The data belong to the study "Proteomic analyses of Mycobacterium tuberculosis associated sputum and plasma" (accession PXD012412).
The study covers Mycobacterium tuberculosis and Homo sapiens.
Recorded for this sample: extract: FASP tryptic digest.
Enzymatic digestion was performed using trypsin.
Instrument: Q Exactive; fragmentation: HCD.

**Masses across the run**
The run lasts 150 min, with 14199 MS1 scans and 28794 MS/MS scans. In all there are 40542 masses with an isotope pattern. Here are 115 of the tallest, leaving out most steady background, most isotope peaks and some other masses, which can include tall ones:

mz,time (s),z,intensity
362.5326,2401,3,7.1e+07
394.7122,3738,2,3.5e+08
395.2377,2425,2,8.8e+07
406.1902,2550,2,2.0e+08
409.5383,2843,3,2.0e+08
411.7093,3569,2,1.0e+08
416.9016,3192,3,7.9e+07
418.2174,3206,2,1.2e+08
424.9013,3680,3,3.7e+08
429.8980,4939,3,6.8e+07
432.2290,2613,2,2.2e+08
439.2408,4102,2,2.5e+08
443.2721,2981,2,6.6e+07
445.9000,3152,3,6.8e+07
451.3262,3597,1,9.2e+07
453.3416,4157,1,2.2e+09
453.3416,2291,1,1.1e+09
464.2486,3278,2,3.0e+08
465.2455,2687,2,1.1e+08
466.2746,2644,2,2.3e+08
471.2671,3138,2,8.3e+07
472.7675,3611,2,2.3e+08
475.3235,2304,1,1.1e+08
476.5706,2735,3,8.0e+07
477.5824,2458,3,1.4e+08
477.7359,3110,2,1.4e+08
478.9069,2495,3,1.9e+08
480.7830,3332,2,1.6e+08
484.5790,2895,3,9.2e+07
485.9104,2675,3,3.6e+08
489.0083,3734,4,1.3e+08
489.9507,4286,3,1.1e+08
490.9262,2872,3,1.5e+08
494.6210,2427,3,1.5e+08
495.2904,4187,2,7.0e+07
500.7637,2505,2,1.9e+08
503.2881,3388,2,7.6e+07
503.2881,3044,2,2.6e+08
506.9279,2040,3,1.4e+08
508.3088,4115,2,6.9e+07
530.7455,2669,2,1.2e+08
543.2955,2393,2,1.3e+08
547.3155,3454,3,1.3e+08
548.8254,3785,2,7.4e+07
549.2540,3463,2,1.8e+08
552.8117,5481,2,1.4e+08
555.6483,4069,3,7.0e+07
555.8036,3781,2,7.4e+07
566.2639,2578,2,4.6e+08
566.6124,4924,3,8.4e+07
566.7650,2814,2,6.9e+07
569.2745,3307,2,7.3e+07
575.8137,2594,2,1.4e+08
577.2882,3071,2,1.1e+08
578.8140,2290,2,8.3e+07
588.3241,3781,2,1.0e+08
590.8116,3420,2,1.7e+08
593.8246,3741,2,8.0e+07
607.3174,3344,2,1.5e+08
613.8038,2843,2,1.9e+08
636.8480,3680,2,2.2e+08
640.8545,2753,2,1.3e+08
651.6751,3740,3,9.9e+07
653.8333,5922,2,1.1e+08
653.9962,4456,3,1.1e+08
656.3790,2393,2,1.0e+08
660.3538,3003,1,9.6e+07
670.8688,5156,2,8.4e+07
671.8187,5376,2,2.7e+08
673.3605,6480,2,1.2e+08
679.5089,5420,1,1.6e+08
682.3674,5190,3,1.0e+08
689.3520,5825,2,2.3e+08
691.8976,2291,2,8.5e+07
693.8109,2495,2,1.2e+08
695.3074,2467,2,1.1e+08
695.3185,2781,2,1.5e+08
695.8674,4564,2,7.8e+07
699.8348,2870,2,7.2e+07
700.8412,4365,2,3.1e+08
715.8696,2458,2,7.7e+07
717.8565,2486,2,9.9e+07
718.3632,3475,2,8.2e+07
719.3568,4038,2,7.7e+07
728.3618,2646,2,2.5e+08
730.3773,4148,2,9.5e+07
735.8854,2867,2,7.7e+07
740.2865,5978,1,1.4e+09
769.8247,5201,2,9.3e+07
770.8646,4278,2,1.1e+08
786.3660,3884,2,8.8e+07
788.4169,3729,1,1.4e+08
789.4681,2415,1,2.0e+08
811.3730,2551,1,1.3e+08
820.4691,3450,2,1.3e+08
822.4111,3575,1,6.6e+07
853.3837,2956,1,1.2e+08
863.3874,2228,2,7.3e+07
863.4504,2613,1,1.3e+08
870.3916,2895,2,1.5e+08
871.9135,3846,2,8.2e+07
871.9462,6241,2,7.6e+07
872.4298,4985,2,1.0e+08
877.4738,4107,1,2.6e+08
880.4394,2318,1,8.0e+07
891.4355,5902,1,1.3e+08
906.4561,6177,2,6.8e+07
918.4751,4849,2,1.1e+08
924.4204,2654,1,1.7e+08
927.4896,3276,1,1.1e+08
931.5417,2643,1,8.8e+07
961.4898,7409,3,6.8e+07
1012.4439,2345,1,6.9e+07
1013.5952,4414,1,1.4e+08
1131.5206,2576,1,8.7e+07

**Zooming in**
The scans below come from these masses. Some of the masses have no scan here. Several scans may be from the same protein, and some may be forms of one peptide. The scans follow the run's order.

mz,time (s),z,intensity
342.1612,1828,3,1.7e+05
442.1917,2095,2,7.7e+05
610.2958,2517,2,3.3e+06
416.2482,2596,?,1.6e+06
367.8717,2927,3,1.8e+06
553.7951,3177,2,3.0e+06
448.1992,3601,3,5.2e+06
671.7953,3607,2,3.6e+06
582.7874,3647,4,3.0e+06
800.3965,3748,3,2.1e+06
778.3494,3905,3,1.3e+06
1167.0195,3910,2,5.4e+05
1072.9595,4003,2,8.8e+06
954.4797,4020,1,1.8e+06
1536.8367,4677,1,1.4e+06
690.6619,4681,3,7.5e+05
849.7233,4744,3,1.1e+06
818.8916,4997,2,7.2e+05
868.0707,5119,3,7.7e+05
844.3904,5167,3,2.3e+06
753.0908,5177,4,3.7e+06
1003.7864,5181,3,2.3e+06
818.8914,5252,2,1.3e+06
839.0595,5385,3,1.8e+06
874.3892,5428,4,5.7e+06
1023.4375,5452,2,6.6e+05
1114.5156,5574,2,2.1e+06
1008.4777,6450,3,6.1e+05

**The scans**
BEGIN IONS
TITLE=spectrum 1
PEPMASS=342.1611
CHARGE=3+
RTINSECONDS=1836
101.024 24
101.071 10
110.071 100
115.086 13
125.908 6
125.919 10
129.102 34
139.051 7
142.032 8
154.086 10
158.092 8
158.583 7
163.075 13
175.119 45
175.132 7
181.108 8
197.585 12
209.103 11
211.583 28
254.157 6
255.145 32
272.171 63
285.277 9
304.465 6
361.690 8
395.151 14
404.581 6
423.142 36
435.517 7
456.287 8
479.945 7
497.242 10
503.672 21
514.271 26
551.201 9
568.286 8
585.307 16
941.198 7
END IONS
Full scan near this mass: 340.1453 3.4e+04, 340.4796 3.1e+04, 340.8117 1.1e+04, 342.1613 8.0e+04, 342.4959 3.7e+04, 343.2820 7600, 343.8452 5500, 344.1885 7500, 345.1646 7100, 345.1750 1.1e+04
Leading candidate: QCAHAGGQPR
Reliability: almost certain
Next best: nothing close
Peak assignments: 175.119 is y1, 272.171 is y2, 514.271 is y5, 585.307 is y6, 361.690 is y7(2+), 158.092 is y1-17, 255.145 is y2-17, 497.242 is y5-17, 568.286 is y6-17, 423.142 is b4-17, 211.583 is b4-18(2+), 551.201 is b6-17, 101.071 is a1, 181.108 is internal AH-28, 209.103 is internal AH, 110.071 is imm. H

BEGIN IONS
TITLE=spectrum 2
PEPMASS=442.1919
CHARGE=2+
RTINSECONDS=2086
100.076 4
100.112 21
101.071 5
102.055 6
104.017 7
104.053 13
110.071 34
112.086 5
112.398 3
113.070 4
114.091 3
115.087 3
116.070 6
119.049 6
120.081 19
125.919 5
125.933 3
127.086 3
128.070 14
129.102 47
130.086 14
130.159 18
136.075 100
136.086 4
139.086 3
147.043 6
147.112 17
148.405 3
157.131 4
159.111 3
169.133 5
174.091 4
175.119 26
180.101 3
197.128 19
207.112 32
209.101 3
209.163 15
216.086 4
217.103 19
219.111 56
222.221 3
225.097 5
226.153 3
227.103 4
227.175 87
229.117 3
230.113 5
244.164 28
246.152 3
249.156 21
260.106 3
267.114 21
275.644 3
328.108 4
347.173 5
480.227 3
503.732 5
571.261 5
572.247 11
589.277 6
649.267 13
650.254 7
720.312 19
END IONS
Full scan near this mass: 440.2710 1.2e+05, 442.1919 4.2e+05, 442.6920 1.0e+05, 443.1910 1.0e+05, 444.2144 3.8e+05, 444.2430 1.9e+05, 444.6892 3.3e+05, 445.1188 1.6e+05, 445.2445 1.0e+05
Leading candidate: YMQNCPK
Reliability: almost certain
Next best: nothing close
Peak assignments: 147.112 is y1, 244.164 is y2, 347.173 is y3, 589.277 is y5, 720.312 is y6, 129.102 is y1-18, 130.086 is y1-17, 226.153 is y2-18, 572.247 is y5-17, 267.114 is a2, 101.071 is imm. Q, 104.053 is imm. M, 136.075 is imm. Y

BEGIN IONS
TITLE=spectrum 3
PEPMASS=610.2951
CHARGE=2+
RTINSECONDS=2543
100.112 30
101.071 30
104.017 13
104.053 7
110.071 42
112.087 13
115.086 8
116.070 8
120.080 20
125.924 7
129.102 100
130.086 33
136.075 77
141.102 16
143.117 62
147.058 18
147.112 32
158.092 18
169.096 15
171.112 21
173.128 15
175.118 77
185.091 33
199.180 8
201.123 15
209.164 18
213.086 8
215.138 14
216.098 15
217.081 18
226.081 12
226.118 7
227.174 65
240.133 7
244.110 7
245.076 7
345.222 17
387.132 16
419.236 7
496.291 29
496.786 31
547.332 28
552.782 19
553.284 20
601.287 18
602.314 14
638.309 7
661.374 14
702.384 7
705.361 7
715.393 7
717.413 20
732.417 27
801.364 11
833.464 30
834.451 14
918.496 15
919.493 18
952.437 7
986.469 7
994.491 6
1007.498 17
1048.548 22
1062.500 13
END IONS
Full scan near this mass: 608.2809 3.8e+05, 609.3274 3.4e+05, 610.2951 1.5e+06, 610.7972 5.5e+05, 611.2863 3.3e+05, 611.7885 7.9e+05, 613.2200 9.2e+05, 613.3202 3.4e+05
Leading candidate: DPC(+71.04)TANPFRK
Reliability: highly likely
Next best: nothing close
Peak assignments: 147.112 is y1, 547.332 is y4, 661.374 is y5, 732.417 is y6, 833.464 is y7, 1007.498 is y8, 552.782 is y9(2+), 213.086 is b2, 387.132 is b3, 129.102 is y1-18, 130.086 is y1-17, 715.393 is y6-17, 185.091 is a2, 601.287 is precursor-18(2+), 112.087 is imm. R-17, 120.080 is imm. F, 553.284 is y9(2+) M+1

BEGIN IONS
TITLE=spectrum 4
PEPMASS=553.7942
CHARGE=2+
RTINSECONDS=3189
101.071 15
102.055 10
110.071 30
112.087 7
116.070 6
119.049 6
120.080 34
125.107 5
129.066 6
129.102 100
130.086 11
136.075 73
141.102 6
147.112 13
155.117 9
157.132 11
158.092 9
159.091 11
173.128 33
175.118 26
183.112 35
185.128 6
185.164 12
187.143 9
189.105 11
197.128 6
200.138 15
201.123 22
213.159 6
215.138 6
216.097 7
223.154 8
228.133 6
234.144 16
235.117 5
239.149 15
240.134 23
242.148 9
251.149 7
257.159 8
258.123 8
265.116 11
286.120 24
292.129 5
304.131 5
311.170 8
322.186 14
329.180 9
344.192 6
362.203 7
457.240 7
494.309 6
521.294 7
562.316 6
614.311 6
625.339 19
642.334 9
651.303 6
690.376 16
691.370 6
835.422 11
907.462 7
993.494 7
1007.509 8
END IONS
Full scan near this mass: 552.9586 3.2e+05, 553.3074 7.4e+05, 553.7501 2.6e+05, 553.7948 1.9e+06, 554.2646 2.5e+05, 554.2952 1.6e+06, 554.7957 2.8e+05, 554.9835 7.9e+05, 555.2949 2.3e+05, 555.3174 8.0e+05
Leading candidate: LSCLGASLQKS
Reliability: almost certain
Next best: nothing close
Peak assignments: 234.144 is y2, 362.203 is y3, 562.316 is y5, 690.376 is y7, 993.494 is y10, 201.123 is b2, 304.131 is b3, 344.192 is y3-18, 183.112 is b2-18, 286.120 is b3-18, 173.128 is a2, 216.097 is internal GAS, 242.148 is internal LGA, 311.170 is internal SLQ-18, 329.180 is internal SLQ, 101.071 is imm. Q

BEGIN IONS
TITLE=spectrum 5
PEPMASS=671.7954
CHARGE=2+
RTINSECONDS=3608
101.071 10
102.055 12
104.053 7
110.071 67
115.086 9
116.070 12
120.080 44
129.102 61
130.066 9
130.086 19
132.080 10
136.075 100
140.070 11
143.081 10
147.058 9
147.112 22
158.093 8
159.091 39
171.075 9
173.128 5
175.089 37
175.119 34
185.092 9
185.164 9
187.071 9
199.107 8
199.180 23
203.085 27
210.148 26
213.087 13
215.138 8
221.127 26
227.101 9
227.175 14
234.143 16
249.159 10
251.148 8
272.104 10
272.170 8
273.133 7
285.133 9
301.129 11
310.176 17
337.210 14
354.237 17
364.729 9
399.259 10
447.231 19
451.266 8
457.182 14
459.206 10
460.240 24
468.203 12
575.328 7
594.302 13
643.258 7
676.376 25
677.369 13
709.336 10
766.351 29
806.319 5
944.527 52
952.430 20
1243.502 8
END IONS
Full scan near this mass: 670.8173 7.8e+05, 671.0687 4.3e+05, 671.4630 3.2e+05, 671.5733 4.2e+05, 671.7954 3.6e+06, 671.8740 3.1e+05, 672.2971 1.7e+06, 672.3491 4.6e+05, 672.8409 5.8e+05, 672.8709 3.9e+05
Leading candidate: VCSTWGDFHYK
Reliability: almost certain
Next best: nothing close
Peak assignments: 147.112 is y1, 310.176 is y2, 447.231 is y3, 594.302 is y4, 709.336 is y5, 766.351 is y6, 952.430 is y7, 203.085 is b2, 129.102 is y1-18, 130.086 is y1-17, 468.203 is y7-17(2+), 272.104 is b3-18, 175.089 is a2, 273.133 is internal HY-28, 285.133 is internal FH, 301.129 is internal HY, 457.182 is internal GDFH, 110.071 is imm. H, 120.080 is imm. F, 136.075 is imm. Y, 159.091 is imm. W

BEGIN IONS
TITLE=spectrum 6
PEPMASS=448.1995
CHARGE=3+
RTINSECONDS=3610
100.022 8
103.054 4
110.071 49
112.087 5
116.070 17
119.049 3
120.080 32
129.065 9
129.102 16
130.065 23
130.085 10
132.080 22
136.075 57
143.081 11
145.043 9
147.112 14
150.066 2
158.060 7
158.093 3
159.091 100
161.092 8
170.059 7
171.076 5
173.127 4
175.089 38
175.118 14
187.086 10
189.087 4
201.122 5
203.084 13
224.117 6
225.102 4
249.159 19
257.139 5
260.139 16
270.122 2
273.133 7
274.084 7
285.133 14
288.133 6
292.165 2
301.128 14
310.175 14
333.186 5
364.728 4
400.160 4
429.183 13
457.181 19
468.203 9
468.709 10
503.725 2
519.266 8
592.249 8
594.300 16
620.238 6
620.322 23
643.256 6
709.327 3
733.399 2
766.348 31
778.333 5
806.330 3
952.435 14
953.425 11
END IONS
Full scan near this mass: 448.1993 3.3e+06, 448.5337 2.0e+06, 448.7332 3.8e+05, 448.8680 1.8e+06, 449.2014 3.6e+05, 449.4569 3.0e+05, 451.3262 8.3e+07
The same neutral mass as scan 5, in a different charge state and at about the same time. Shared peaks include scan 5's b2, y1, y2, y4, y5, y6 and y7.
Leading candidate: VCSTWGDFHYK
Reliability: almost certain
Next best: nothing close
Peak assignments: 147.112 is y1, 310.175 is y2, 224.117 is y3(2+), 594.300 is y4, 709.327 is y5, 766.348 is y6, 952.435 is y7, 203.084 is b2, 129.102 is y1-18, 130.085 is y1-17, 292.165 is y2-18, 468.203 is y7-17(2+), 175.089 is a2, 161.092 is internal ST-28, 171.076 is internal ST-18, 189.087 is internal ST, 257.139 is internal FH-28, 260.139 is internal TW-28, 270.122 is internal TW-18, 273.133 is internal HY-28, 285.133 is internal FH, 288.133 is internal TW, 301.128 is internal HY, 400.160 is internal DFH, 457.181 is internal GDFH, 110.071 is imm. H, 120.080 is imm. F, 136.075 is imm. Y, 159.091 is imm. W

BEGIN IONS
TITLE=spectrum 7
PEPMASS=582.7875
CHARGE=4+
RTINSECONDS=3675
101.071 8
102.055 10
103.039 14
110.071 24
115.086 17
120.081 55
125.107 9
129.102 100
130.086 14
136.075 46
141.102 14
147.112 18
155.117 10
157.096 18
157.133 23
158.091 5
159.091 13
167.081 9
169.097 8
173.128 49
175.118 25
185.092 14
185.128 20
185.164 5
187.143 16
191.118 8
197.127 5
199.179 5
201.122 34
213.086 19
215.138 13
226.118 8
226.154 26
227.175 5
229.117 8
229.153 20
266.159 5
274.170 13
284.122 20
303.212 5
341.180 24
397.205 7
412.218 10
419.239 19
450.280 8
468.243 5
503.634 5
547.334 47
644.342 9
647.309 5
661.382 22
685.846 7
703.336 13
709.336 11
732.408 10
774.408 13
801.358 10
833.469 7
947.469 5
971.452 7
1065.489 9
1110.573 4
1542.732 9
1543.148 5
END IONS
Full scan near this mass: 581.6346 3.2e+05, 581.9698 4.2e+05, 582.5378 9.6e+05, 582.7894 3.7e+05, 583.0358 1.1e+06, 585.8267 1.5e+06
Relative to scan 3, this peptide measures about 1108.55 Da heavier. The peaks in common include scan 3's y1, y4, y5, y6 and y7.
Leading candidate: LSPSCPDALAPKDPCTANPFRK
Reliability: highly likely
Next best: nothing close
Peak assignments: 147.112 is y1, 303.212 is y2, 450.280 is y3, 547.334 is y4, 274.170 is y4(2+), 661.382 is y5, 732.408 is y6, 833.469 is y7, 201.122 is b2, 129.102 is y1-18, 130.086 is y1-17, 644.342 is y5-17, 173.128 is a2, 284.122 is internal PDA, 341.180 is internal PKD, 397.205 is internal PDAL, 412.218 is internal APKD, 468.243 is internal PDALA, 120.081 is imm. F

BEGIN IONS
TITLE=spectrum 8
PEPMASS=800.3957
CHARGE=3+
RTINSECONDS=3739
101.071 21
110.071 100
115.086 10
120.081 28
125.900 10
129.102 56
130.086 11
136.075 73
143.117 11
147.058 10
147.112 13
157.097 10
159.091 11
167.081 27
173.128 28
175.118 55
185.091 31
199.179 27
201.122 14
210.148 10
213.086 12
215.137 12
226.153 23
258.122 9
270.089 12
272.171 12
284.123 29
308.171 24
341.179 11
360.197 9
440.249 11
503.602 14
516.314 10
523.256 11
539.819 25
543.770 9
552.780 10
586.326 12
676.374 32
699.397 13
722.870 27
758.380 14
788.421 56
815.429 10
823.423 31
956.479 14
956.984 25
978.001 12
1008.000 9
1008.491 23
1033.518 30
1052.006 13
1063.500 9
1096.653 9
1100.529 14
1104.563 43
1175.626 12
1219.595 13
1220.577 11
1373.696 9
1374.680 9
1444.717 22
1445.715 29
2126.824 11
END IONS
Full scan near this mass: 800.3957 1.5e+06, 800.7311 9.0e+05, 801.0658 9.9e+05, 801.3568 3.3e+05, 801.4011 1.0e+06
Leading candidate: LSPSCPDALAPKDPC(+71.04)TANPFRK
Reliability: less likely
Next best: nothing close
Peak assignments: 147.112 is y1, 1104.563 is y9, 552.780 is y9(2+), 1219.595 is y10, 1444.717 is y12, 722.870 is y12(2+), 758.380 is y13(2+), 956.479 is y17(2+), 1008.000 is y18(2+), 201.122 is b2, 129.102 is y1-18, 130.086 is y1-17, 543.770 is y9-18(2+), 1374.680 is b14-18, 173.128 is a2, 284.123 is internal PDA, 341.179 is internal PKD, 120.081 is imm. F, 956.984 is y17(2+) M+1, 1445.715 is y12 M+1

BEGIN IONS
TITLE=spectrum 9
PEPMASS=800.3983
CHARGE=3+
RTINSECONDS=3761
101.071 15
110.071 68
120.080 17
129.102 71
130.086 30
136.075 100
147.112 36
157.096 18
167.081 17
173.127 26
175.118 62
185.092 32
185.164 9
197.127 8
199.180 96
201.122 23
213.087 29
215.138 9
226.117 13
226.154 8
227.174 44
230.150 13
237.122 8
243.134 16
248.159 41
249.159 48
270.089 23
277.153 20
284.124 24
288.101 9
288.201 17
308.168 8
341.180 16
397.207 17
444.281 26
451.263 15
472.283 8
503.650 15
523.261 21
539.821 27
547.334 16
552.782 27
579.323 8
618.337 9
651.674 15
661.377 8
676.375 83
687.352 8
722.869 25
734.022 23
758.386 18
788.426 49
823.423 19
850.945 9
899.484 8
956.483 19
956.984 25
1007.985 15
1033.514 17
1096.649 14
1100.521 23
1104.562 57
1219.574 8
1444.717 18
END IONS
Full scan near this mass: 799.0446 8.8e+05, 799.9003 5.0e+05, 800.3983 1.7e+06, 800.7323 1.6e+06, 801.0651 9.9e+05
Leading candidate: LSPSCPDALAPKDPC(+71.04)TANPFRK
Reliability: less likely
Next best: nothing close
Peak assignments: 147.112 is y1, 547.334 is y4, 661.377 is y5, 1104.562 is y9, 552.782 is y9(2+), 1219.574 is y10, 1444.717 is y12, 722.869 is y12(2+), 758.386 is y13(2+), 956.483 is y17(2+), 1007.985 is y18(2+), 201.122 is b2, 129.102 is y1-18, 130.086 is y1-17, 173.127 is a2, 270.089 is internal PSC-18, 284.124 is internal PDA, 288.101 is internal PSC, 341.180 is internal PKD, 397.207 is internal PDAL, 120.080 is imm. F, 956.984 is y17(2+) M+1

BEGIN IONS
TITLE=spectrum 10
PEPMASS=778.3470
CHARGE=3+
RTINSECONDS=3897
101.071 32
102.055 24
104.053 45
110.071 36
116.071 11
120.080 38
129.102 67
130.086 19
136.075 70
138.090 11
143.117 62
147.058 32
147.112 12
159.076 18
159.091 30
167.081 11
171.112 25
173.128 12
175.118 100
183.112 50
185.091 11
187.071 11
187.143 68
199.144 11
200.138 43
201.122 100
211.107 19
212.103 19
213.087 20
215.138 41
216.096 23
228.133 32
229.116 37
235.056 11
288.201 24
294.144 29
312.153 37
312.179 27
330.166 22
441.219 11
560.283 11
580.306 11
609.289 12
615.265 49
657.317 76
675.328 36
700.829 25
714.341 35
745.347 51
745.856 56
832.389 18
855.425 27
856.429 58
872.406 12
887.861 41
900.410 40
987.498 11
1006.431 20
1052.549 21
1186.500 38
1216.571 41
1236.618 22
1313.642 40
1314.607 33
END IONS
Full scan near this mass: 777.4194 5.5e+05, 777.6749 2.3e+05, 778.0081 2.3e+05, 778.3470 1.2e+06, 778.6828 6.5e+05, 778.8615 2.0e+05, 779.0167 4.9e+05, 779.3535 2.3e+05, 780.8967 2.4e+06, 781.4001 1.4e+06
Leading candidate: GLMCANSQQSPPLC(+71.04)HDYELR
Reliability: highly likely
Next best: nothing close
Peak assignments: 175.118 is y1, 288.201 is y2, 580.306 is y4, 832.389 is y6, 1006.431 is y7, 1216.571 is y9, 657.317 is y10(2+), 700.829 is y11(2+), 872.406 is y14(2+), 171.112 is b2, 143.117 is a2, 101.071 is imm. Q, 102.055 is imm. E, 104.053 is imm. M, 110.071 is imm. H, 136.075 is imm. Y

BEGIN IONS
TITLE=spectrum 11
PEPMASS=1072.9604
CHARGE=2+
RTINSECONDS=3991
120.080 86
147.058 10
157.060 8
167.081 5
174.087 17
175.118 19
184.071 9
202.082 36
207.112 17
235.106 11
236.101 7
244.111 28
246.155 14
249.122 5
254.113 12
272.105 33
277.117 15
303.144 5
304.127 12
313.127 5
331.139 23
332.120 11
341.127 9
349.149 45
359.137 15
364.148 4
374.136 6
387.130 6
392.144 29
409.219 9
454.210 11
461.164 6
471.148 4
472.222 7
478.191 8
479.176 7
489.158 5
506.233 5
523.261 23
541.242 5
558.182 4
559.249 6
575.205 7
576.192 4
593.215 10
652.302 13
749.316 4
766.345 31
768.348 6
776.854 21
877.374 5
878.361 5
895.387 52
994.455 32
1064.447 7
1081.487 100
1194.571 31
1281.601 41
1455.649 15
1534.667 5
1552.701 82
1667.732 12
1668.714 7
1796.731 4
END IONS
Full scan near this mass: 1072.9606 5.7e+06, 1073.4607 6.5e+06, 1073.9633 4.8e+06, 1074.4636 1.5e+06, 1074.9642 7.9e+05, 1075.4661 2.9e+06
Leading candidate: NSFEDPC(+71.04)SLSVENENYAR
Reliability: highly likely
Next best: nothing close
Peak assignments: 175.118 is y1, 246.155 is y2, 409.219 is y3, 523.261 is y4, 652.302 is y5, 766.345 is y6, 895.387 is y7, 994.455 is y8, 1081.487 is y9, 541.242 is y9(2+), 1194.571 is y10, 1281.601 is y11, 1455.649 is y12, 1552.701 is y13, 776.854 is y13(2+), 1667.732 is y14, 202.082 is b2, 349.149 is b3, 478.191 is b4, 593.215 is b5, 506.233 is y4-17, 749.316 is y6-17, 877.374 is y7-18, 878.361 is y7-17, 768.348 is y13-17(2+), 184.071 is b2-18, 331.139 is b3-18, 332.120 is b3-17, 461.164 is b4-17, 575.205 is b5-18, 576.192 is b5-17, 174.087 is a2, 207.112 is internal SF-28, 235.106 is internal SF, 244.111 is internal PC(+71.04)-28, 249.122 is internal FE-28, 272.105 is internal PC(+71.04), 277.117 is internal FE, 341.127 is internal PC(+71.04)S-18, 359.137 is internal PC(+71.04)S, 364.148 is internal SFE, 374.136 is internal FED-18, 387.130 is internal DPC(+71.04), 392.144 is internal FED, 472.222 is internal PC(+71.04)SL, 479.176 is internal SFED, 559.249 is internal PC(+71.04)SLS, 120.080 is imm. F

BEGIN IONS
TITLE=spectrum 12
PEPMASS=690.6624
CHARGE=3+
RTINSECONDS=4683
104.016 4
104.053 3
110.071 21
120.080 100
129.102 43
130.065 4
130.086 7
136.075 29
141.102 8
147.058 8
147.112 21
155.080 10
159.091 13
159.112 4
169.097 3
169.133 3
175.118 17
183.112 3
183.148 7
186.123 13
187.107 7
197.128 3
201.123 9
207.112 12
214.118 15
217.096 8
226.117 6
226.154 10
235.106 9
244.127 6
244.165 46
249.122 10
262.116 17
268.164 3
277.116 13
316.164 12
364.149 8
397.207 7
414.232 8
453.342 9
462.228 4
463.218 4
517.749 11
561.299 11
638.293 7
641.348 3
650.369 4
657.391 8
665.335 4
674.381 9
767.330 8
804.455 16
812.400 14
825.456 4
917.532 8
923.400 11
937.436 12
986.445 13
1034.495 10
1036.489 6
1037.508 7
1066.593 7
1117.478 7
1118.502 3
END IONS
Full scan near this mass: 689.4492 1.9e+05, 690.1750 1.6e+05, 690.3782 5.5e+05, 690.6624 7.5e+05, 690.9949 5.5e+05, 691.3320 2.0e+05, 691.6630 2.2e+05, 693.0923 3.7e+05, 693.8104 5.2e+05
Leading candidate: NPSGHCLVDLPGLEGC(+71.04)YPK
Reliability: about even
Next best: nothing close
Peak assignments: 147.112 is y1, 244.165 is y2, 638.293 is y5, 767.330 is y6, 937.436 is y8, 1034.495 is y9, 517.749 is y9(2+), 923.400 is b9, 1036.489 is b10, 129.102 is y1-18, 130.086 is y1-17, 226.154 is y2-18, 268.164 is internal LPG, 397.207 is internal PGLE, 110.071 is imm. H, 136.075 is imm. Y

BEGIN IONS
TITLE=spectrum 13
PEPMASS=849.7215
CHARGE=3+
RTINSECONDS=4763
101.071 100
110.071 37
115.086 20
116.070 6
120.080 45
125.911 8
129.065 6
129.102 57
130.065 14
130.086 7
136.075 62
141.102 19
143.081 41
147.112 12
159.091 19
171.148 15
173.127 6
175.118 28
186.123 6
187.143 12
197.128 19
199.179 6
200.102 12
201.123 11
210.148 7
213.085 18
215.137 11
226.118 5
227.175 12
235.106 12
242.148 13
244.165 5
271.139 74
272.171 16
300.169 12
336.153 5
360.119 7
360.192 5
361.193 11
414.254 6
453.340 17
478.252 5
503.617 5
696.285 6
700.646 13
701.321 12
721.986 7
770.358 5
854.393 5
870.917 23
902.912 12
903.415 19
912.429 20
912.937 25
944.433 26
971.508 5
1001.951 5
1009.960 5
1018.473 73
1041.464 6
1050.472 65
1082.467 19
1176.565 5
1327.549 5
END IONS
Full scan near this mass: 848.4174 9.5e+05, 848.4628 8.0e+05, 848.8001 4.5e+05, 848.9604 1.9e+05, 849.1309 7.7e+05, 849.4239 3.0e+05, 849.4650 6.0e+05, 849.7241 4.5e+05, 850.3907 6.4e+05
Leading candidate: AAQLPDM(+15.99)PLEELGQQVDCDRM(+15.99)R
Reliability: highly likely
Next best: nothing close
Peak assignments: 175.118 is y1, 478.252 is y3, 696.285 is y5, 854.393 is y14(2+), 902.912 is y15(2+), 1082.467 is y18(2+), 143.081 is b2, 271.139 is b3, 414.254 is y3-64, 870.917 is y15-64(2+), 1050.472 is y18-64(2+), 115.086 is a2, 101.071 is imm. Q, 903.415 is y15(2+) M+1

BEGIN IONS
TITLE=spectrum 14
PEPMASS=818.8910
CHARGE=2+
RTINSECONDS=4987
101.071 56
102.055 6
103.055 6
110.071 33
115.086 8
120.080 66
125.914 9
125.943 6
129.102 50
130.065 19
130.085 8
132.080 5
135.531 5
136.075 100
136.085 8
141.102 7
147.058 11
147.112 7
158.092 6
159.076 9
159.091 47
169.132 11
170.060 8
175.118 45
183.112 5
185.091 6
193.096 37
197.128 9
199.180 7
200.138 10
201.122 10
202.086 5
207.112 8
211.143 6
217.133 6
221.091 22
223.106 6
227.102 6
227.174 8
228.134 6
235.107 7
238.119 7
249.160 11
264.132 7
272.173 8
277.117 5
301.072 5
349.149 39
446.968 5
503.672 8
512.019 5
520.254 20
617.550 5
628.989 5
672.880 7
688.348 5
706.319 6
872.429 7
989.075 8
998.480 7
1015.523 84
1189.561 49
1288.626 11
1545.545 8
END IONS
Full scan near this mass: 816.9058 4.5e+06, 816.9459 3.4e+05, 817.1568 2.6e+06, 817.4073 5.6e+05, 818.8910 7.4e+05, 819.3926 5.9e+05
Leading candidate: GYQVCPVLADIECRA
Reliability: less likely
Next best: nothing close
Peak assignments: 706.319 is y6, 1189.561 is y11, 221.091 is b2, 349.149 is b3, 1288.626 is b12, 872.429 is y8-18, 193.096 is a2, 101.071 is imm. Q, 102.055 is imm. E, 136.075 is imm. Y

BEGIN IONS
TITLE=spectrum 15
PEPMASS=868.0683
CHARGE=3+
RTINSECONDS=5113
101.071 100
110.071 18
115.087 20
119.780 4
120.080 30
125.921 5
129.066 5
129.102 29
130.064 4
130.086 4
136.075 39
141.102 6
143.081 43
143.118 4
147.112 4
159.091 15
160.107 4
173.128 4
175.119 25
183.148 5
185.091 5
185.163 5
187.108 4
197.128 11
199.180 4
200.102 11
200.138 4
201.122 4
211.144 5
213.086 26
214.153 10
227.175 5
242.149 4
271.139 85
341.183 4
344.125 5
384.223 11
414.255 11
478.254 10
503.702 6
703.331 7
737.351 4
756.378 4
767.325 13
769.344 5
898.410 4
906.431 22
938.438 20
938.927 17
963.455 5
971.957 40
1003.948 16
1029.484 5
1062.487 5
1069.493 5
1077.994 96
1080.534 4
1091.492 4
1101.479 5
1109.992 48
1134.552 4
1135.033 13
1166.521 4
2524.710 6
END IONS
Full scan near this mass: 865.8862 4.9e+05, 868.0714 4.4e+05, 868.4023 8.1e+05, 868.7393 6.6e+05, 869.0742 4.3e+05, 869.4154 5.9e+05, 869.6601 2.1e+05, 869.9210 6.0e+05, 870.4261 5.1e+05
Leading candidate: AAQLPDMPLEELGQQVDC(+71.04)DRM(+15.99)R
Reliability: about even
Next best: nothing close
Peak assignments: 175.119 is y1, 478.254 is y3, 767.325 is y5, 938.438 is y15(2+), 1003.948 is y16(2+), 1109.992 is y18(2+), 1166.521 is y19(2+), 143.081 is b2, 271.139 is b3, 384.223 is b4, 414.255 is y3-64, 703.331 is y5-64, 906.431 is y15-64(2+), 971.957 is y16-64(2+), 1077.994 is y18-64(2+), 1101.479 is y18-17(2+), 115.087 is a2, 344.125 is internal PDM, 101.071 is imm. Q

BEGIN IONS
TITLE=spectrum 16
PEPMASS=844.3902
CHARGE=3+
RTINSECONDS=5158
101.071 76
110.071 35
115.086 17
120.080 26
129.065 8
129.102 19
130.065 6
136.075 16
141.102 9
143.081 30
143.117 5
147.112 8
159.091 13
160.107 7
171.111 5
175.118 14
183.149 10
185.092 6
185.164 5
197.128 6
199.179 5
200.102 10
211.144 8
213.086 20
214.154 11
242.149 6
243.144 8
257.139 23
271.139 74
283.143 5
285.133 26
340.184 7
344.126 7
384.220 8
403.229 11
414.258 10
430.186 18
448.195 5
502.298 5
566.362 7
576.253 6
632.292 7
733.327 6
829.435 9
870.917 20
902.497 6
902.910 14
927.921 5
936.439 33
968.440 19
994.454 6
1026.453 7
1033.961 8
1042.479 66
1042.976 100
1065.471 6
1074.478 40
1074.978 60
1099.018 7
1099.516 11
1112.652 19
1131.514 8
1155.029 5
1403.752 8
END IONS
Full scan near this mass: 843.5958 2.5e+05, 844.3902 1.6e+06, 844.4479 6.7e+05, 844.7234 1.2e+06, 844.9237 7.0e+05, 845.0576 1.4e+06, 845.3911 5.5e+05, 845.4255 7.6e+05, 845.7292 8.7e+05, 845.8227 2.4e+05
Relative to scan 13, this peptide measures about 15.99 Da lighter. Shared peaks include scan 13's b2, b3, y1 and y15(2+). Moved by the same mass, divided by the ion's charge: scan 13's y18(2+) to 1074.478.
Leading candidate: AAQLPDMPLEELGQQVDCDRM(+15.99)R
Reliability: highly likely
Next best: nothing close
Peak assignments: 175.118 is y1, 733.327 is y12(2+), 902.910 is y15(2+), 968.440 is y16(2+), 1074.478 is y18(2+), 143.081 is b2, 271.139 is b3, 384.220 is b4, 414.258 is y3-64, 576.253 is y4-17, 632.292 is y5-64, 870.917 is y15-64(2+), 936.439 is y16-64(2+), 1042.479 is y18-64(2+), 1065.471 is y18-18(2+), 115.086 is a2, 243.144 is a3, 340.184 is internal PLE, 344.126 is internal PDM, 101.071 is imm. Q, 1042.976 is y18-64(2+) M+1, 1074.978 is y18(2+) M+1

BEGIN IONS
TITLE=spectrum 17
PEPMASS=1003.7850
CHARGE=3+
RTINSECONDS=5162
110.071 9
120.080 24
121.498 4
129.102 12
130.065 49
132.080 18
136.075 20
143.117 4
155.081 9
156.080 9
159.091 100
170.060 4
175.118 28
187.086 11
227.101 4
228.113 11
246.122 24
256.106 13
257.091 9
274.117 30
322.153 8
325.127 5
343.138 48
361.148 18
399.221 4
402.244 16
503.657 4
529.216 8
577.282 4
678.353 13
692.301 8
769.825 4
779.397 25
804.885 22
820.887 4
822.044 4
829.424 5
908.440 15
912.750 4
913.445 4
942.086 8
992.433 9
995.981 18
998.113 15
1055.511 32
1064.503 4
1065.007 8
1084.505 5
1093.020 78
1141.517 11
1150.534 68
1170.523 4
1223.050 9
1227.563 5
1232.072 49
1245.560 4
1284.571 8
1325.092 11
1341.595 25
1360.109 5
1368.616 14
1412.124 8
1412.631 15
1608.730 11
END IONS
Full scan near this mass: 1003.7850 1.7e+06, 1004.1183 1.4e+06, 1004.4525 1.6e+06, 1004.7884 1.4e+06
Leading candidate: WSSWYN(+0.98)GHRPEPGLGGGDFETFENLR
Reliability: almost certain
Next best: nothing close
Peak assignments: 175.118 is y1, 402.244 is y3, 678.353 is y5, 779.397 is y6, 908.440 is y7, 1055.511 is y8, 1170.523 is y9, 1227.563 is y10, 1284.571 is y11, 1341.595 is y12, 1608.730 is y15, 804.885 is y15(2+), 995.981 is y18(2+), 1064.503 is y19(2+), 1093.020 is y20(2+), 1150.534 is y21(2+), 1232.072 is y22(2+), 1325.092 is y23(2+), 1368.616 is y24(2+), 912.750 is y24(3+), 1412.124 is y25(2+), 274.117 is b2, 361.148 is b3, 1084.505 is y20-17(2+), 1141.517 is y21-18(2+), 1223.050 is y22-18(2+), 1360.109 is y24-17(2+), 256.106 is b2-18, 343.138 is b3-18, 529.216 is b4-18, 692.301 is b11-18(2+), 769.825 is b13-17(2+), 246.122 is a2, 998.113 is precursor-17(3+), 155.081 is internal PG, 227.101 is internal PE, 110.071 is imm. H, 120.080 is imm. F, 136.075 is imm. Y, 159.091 is imm. W, 1065.007 is y19(2+) M+1, 1412.631 is y25(2+) M+1

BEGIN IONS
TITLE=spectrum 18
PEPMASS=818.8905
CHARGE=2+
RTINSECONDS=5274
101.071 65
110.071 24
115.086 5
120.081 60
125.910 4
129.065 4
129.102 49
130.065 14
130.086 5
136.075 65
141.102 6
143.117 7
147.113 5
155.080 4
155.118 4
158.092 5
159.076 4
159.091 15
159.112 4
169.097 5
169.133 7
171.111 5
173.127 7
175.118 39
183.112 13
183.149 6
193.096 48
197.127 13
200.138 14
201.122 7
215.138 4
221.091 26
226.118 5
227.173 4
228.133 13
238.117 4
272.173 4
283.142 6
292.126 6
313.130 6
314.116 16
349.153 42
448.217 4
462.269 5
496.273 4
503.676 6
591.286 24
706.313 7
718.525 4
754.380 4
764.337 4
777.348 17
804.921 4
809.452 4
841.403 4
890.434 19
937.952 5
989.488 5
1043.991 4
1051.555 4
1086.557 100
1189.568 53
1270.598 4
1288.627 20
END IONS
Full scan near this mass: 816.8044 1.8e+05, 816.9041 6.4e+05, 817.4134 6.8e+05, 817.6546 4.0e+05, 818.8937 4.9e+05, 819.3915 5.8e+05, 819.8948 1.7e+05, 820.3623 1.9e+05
Leading candidate: GYQVCPVLADIEC(+71.04)R
Reliability: more likely than not
Next best: nothing close
Peak assignments: 175.118 is y1, 591.286 is y4, 706.313 is y5, 777.348 is y6, 890.434 is y7, 989.488 is y8, 1086.557 is y9, 1189.568 is y10, 221.091 is b2, 349.153 is b3, 448.217 is b4, 1288.627 is b12, 158.092 is y1-17, 1270.598 is b12-18, 193.096 is a2, 169.133 is internal PV-28, 197.127 is internal PV, 200.138 is internal QV-28, 228.133 is internal QV, 292.126 is internal YQ, 496.273 is internal PVLAD, 101.071 is imm. Q, 136.075 is imm. Y

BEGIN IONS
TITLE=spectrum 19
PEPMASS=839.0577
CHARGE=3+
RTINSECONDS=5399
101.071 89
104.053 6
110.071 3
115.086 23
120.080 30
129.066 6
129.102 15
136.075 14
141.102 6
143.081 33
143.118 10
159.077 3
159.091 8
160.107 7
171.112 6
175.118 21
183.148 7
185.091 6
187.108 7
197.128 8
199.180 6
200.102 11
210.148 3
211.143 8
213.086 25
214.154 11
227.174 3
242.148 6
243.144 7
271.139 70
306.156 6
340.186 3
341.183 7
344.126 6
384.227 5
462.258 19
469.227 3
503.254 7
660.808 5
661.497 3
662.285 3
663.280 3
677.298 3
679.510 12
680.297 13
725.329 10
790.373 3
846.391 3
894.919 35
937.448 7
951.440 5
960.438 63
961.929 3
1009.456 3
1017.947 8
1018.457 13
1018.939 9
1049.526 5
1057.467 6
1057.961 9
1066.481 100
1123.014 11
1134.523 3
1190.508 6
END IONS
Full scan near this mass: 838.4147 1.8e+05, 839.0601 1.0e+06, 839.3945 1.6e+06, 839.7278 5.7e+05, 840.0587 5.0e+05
Compared with scan 16, this peptide measures about 16.00 Da lighter. Shared peaks include scan 16's b2, b3, b4 and y1. Shifted by that mass, divided by the ion's charge: that scan's y12(2+) to 725.329, y15(2+) to 894.919, y16(2+) to 960.438, y18(2+) to 1066.481.
Leading candidate: AAQLPDMPLEELGQQVDCDRMR
Reliability: almost certain
Next best: nothing close
Peak assignments: 175.118 is y1, 306.156 is y2, 462.258 is y3, 680.297 is y5, 660.808 is y11(2+), 725.329 is y12(2+), 846.391 is y14(2+), 894.919 is y15(2+), 960.438 is y16(2+), 1017.947 is y17(2+), 1066.481 is y18(2+), 1123.014 is y19(2+), 143.081 is b2, 271.139 is b3, 384.227 is b4, 662.285 is y5-18, 1190.508 is y10-17, 951.440 is y16-18(2+), 1057.467 is y18-18(2+), 1057.961 is y18-17(2+), 115.086 is a2, 243.144 is a3, 143.118 is internal LG-28, 171.112 is internal LG, 183.148 is internal LP-28, 185.091 is internal PD-28, 200.102 is internal AQ, 211.143 is internal LP, 213.086 is internal PD, 214.154 is internal QL-28, 242.148 is internal QL, 340.186 is internal PLE, 344.126 is internal PDM, 469.227 is internal PLEE, 101.071 is imm. Q, 104.053 is imm. M, 1018.457 is y17(2+) M+1

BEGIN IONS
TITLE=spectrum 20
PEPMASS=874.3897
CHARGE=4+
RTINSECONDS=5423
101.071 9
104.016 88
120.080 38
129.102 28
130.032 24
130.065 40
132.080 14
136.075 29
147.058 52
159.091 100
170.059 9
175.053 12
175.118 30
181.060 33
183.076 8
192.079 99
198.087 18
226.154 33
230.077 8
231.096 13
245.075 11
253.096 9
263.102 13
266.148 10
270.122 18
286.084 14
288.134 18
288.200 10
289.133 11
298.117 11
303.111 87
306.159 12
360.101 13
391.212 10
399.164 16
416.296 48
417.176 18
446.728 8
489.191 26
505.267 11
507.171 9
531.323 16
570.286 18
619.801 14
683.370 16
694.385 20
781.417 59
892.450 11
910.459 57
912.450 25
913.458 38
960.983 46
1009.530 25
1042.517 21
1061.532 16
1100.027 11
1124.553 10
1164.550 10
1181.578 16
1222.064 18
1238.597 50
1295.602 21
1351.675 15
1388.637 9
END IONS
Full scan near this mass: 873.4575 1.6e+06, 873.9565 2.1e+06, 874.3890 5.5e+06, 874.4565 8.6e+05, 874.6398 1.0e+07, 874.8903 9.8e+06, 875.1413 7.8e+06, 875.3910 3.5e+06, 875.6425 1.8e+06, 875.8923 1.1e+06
Leading candidate: C(+71.04)QWTEWFDEDYPKSEQLGGDVESYDKIR
Reliability: more likely than not
Next best: nothing close
Peak assignments: 175.118 is y1, 288.200 is y2, 416.296 is y3, 531.323 is y4, 694.385 is y5, 781.417 is y6, 391.212 is y6(2+), 910.459 is y7, 1009.530 is y8, 505.267 is y8(2+), 1124.553 is y9, 1181.578 is y10, 1238.597 is y11, 619.801 is y11(2+), 1351.675 is y12, 912.450 is y16(2+), 960.983 is y17(2+), 1042.517 is y18(2+), 1100.027 is y19(2+), 1164.550 is y20(2+), 1222.064 is y21(2+), 1295.602 is y22(2+), 1388.637 is y23(2+), 303.111 is b2, 489.191 is b3, 892.450 is y7-18, 446.728 is y7-18(2+), 286.084 is b2-17, 147.058 is a1, 226.154 is internal PK, 230.077 is internal GGD, 231.096 is internal TE, 245.075 is internal DE, 263.102 is internal FD, 270.122 is internal WT-18, 288.134 is internal WT, 360.101 is internal DED, 399.164 is internal WTE-18, 417.176 is internal WTE, 507.171 is internal FDED, 570.286 is internal PKSEQ, 683.370 is internal PKSEQL, 101.071 is imm. Q, 120.080 is imm. F, 136.075 is imm. Y, 159.091 is imm. W

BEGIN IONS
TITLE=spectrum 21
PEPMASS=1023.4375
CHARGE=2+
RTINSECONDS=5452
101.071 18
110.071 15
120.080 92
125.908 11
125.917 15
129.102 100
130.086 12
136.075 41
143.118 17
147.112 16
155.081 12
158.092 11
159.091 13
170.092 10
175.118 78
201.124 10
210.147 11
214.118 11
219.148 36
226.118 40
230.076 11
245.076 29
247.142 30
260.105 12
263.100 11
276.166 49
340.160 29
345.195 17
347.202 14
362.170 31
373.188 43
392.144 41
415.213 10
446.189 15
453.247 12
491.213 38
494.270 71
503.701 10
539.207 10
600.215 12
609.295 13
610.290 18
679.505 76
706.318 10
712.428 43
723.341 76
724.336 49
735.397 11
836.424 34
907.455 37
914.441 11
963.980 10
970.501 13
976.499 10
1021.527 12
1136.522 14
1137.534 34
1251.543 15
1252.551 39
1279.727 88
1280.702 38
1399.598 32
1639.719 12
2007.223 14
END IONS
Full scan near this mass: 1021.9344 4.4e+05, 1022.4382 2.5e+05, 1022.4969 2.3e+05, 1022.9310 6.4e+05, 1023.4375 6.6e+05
Leading candidate: VCGLCGNFDDN(+0.98)AINDFATR
Reliability: about even
Next best: VCGLCGN(+0.98)FDDNAINDFATR, less likely; VCGLCGNFDDNAINDFATR via the M+1 peak, less likely
Peak assignments for the leading candidate: 175.118 is y1, 276.166 is y2, 347.202 is y3, 494.270 is y4, 609.295 is y5, 723.341 is y6, 836.424 is y7, 907.455 is y8, 1252.551 is y11, 1399.598 is y12, 260.105 is b3, 373.188 is b4, 158.092 is y1-17, 706.318 is y6-17, 345.195 is a4, 120.080 is imm. F

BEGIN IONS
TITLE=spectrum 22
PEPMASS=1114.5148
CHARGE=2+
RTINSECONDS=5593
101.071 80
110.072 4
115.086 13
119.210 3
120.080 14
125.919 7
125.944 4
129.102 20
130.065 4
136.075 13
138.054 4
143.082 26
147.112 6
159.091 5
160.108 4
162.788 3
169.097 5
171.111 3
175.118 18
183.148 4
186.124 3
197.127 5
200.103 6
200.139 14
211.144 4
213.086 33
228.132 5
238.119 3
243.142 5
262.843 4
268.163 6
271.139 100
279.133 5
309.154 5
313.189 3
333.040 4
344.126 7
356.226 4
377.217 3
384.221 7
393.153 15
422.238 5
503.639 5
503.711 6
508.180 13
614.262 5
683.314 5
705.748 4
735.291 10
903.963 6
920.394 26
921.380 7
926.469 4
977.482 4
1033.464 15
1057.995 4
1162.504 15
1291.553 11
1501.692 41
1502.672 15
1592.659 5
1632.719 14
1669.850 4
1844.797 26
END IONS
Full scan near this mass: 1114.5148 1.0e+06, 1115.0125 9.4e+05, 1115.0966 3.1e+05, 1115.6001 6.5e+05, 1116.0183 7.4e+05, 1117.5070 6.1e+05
Against scan 19, this peptide measures about 287.14 Da lighter. The peaks in common include that scan's b2, b3, b4 and y1. Shifted by that mass: scan 19's y5 to 393.153 (y3 here).
Leading candidate: AAQLPDMPLEELGQQVDCDR
Reliability: almost certain
Next best: nothing close
Peak assignments: 175.118 is y1, 393.153 is y3, 508.180 is y4, 920.394 is y8, 1033.464 is y9, 1162.504 is y10, 1291.553 is y11, 1501.692 is y13, 1632.719 is y14, 1844.797 is y16, 143.082 is b2, 271.139 is b3, 384.221 is b4, 115.086 is a2, 243.142 is a3, 356.226 is a4, 171.111 is internal LG, 183.148 is internal LP-28, 200.103 is internal AQ, 200.139 is internal QV-28, 211.144 is internal LP, 213.086 is internal PD, 228.132 is internal QV, 344.126 is internal PDM, 101.071 is imm. Q

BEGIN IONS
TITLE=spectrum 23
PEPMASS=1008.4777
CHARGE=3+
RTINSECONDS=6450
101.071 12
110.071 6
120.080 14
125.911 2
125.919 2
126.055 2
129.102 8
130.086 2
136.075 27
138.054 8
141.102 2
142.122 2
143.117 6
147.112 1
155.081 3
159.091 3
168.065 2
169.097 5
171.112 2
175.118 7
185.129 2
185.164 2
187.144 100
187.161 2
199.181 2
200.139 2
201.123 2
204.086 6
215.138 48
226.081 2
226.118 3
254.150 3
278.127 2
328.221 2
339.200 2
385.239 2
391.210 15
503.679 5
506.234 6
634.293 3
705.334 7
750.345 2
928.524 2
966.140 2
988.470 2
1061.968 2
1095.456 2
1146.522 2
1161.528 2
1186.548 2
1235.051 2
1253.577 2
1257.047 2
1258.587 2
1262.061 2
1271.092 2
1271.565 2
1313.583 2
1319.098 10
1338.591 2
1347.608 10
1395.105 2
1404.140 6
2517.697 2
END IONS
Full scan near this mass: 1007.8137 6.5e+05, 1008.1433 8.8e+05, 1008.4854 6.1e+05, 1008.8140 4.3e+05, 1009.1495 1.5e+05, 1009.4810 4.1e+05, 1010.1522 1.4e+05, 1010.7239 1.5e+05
Leading candidate: TLLGPAFAECHALVDSTAYLAACAQDLCR
Reliability: highly likely
Next best: nothing close
Peak assignments: 175.118 is y1, 278.127 is y2, 391.210 is y3, 506.234 is y4, 634.293 is y5, 705.334 is y6, 1271.565 is y24(2+), 215.138 is b2, 328.221 is b3, 385.239 is b4, 187.144 is a2, 141.102 is internal PA-28, 143.117 is internal LG-28, 155.081 is internal GP, 169.097 is internal PA, 171.112 is internal LG, 185.129 is internal AL, 226.118 is internal GPA, 339.200 is internal LGPA, 101.071 is imm. Q, 110.071 is imm. H, 120.080 is imm. F, 136.075 is imm. Y

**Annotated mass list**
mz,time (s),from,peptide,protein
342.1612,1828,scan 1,QCAHAGGQPR,MUC5B
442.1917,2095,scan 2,YMQNCPK,MUC5B
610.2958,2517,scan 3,DPC(+71.04)TANPFRK,MUC5B (or a close relative)
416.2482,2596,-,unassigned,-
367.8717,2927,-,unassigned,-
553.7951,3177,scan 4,LSCLGASLQKS,MUC5B
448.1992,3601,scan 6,VCSTWGDFHYK,MUC5B
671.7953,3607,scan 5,VCSTWGDFHYK,MUC5B
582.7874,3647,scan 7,LSPSCPDALAPKDPCTANPFRK,MUC5B (or a close relative)
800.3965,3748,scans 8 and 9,LSPSCPDALAPKDPC(+71.04)TANPFRK (only a guess),"MUC5B (or a close relative), if the peptide is right"
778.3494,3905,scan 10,GLMCANSQQSPPLC(+71.04)HDYELR,MUC5B
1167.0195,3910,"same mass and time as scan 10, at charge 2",GLMCANSQQSPPLC(+71.04)HDYELR,MUC5B
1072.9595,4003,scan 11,NSFEDPC(+71.04)SLSVENENYAR,MUC5B
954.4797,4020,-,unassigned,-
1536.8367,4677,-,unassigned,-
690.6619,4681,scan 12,NPSGHCLVDLPGLEGC(+71.04)YPK (only a guess),"MUC5B, if the peptide is right"
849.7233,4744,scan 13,AAQLPDM(+15.99)PLEELGQQVDCDRM(+15.99)R,MUC5B
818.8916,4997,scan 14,GYQVCPVLADIECRA (only a guess),"MUC5B, if the peptide is right"
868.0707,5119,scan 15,AAQLPDMPLEELGQQVDC(+71.04)DRM(+15.99)R (only a guess),"MUC5B, if the peptide is right"
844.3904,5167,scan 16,AAQLPDMPLEELGQQVDCDRM(+15.99)R,MUC5B
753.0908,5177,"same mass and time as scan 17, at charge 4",WSSWYN(+0.98)GHRPEPGLGGGDFETFENLR,MUC5B
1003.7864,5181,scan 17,WSSWYN(+0.98)GHRPEPGLGGGDFETFENLR,MUC5B
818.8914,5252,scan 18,GYQVCPVLADIEC(+71.04)R (uncertain),"MUC5B, if the peptide is right"
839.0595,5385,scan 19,AAQLPDMPLEELGQQVDCDRMR,MUC5B
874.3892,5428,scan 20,C(+71.04)QWTEWFDEDYPKSEQLGGDVESYDKIR (uncertain),"MUC5B, if the peptide is right"
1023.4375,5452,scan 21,VCGLCGNFDDN(+0.98)AINDFATR (only a guess),"MUC5B, if the peptide is right"
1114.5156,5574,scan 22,AAQLPDMPLEELGQQVDCDR,MUC5B
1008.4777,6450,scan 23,TLLGPAFAECHALVDSTAYLAACAQDLCR,MUC5B

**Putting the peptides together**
- Scans 1, 2, 3, 4, 5, 6, 7, 10, 11, 13, 16, 17, 19, 22 and 23: 12 peptides of Mucin-5B (MUC5B, Q9HC84). These scans cover residues 76-86, 265-293, 308-317, 602-619, 691-697, 781-791, 1057-1078, 1340-1365 and 1382-1423 of its 5762 residues. 2 of the peptides could also come from a close relative. Scans 8, 9, 12, 14, 15, 18, 20 and 21 may belong here too.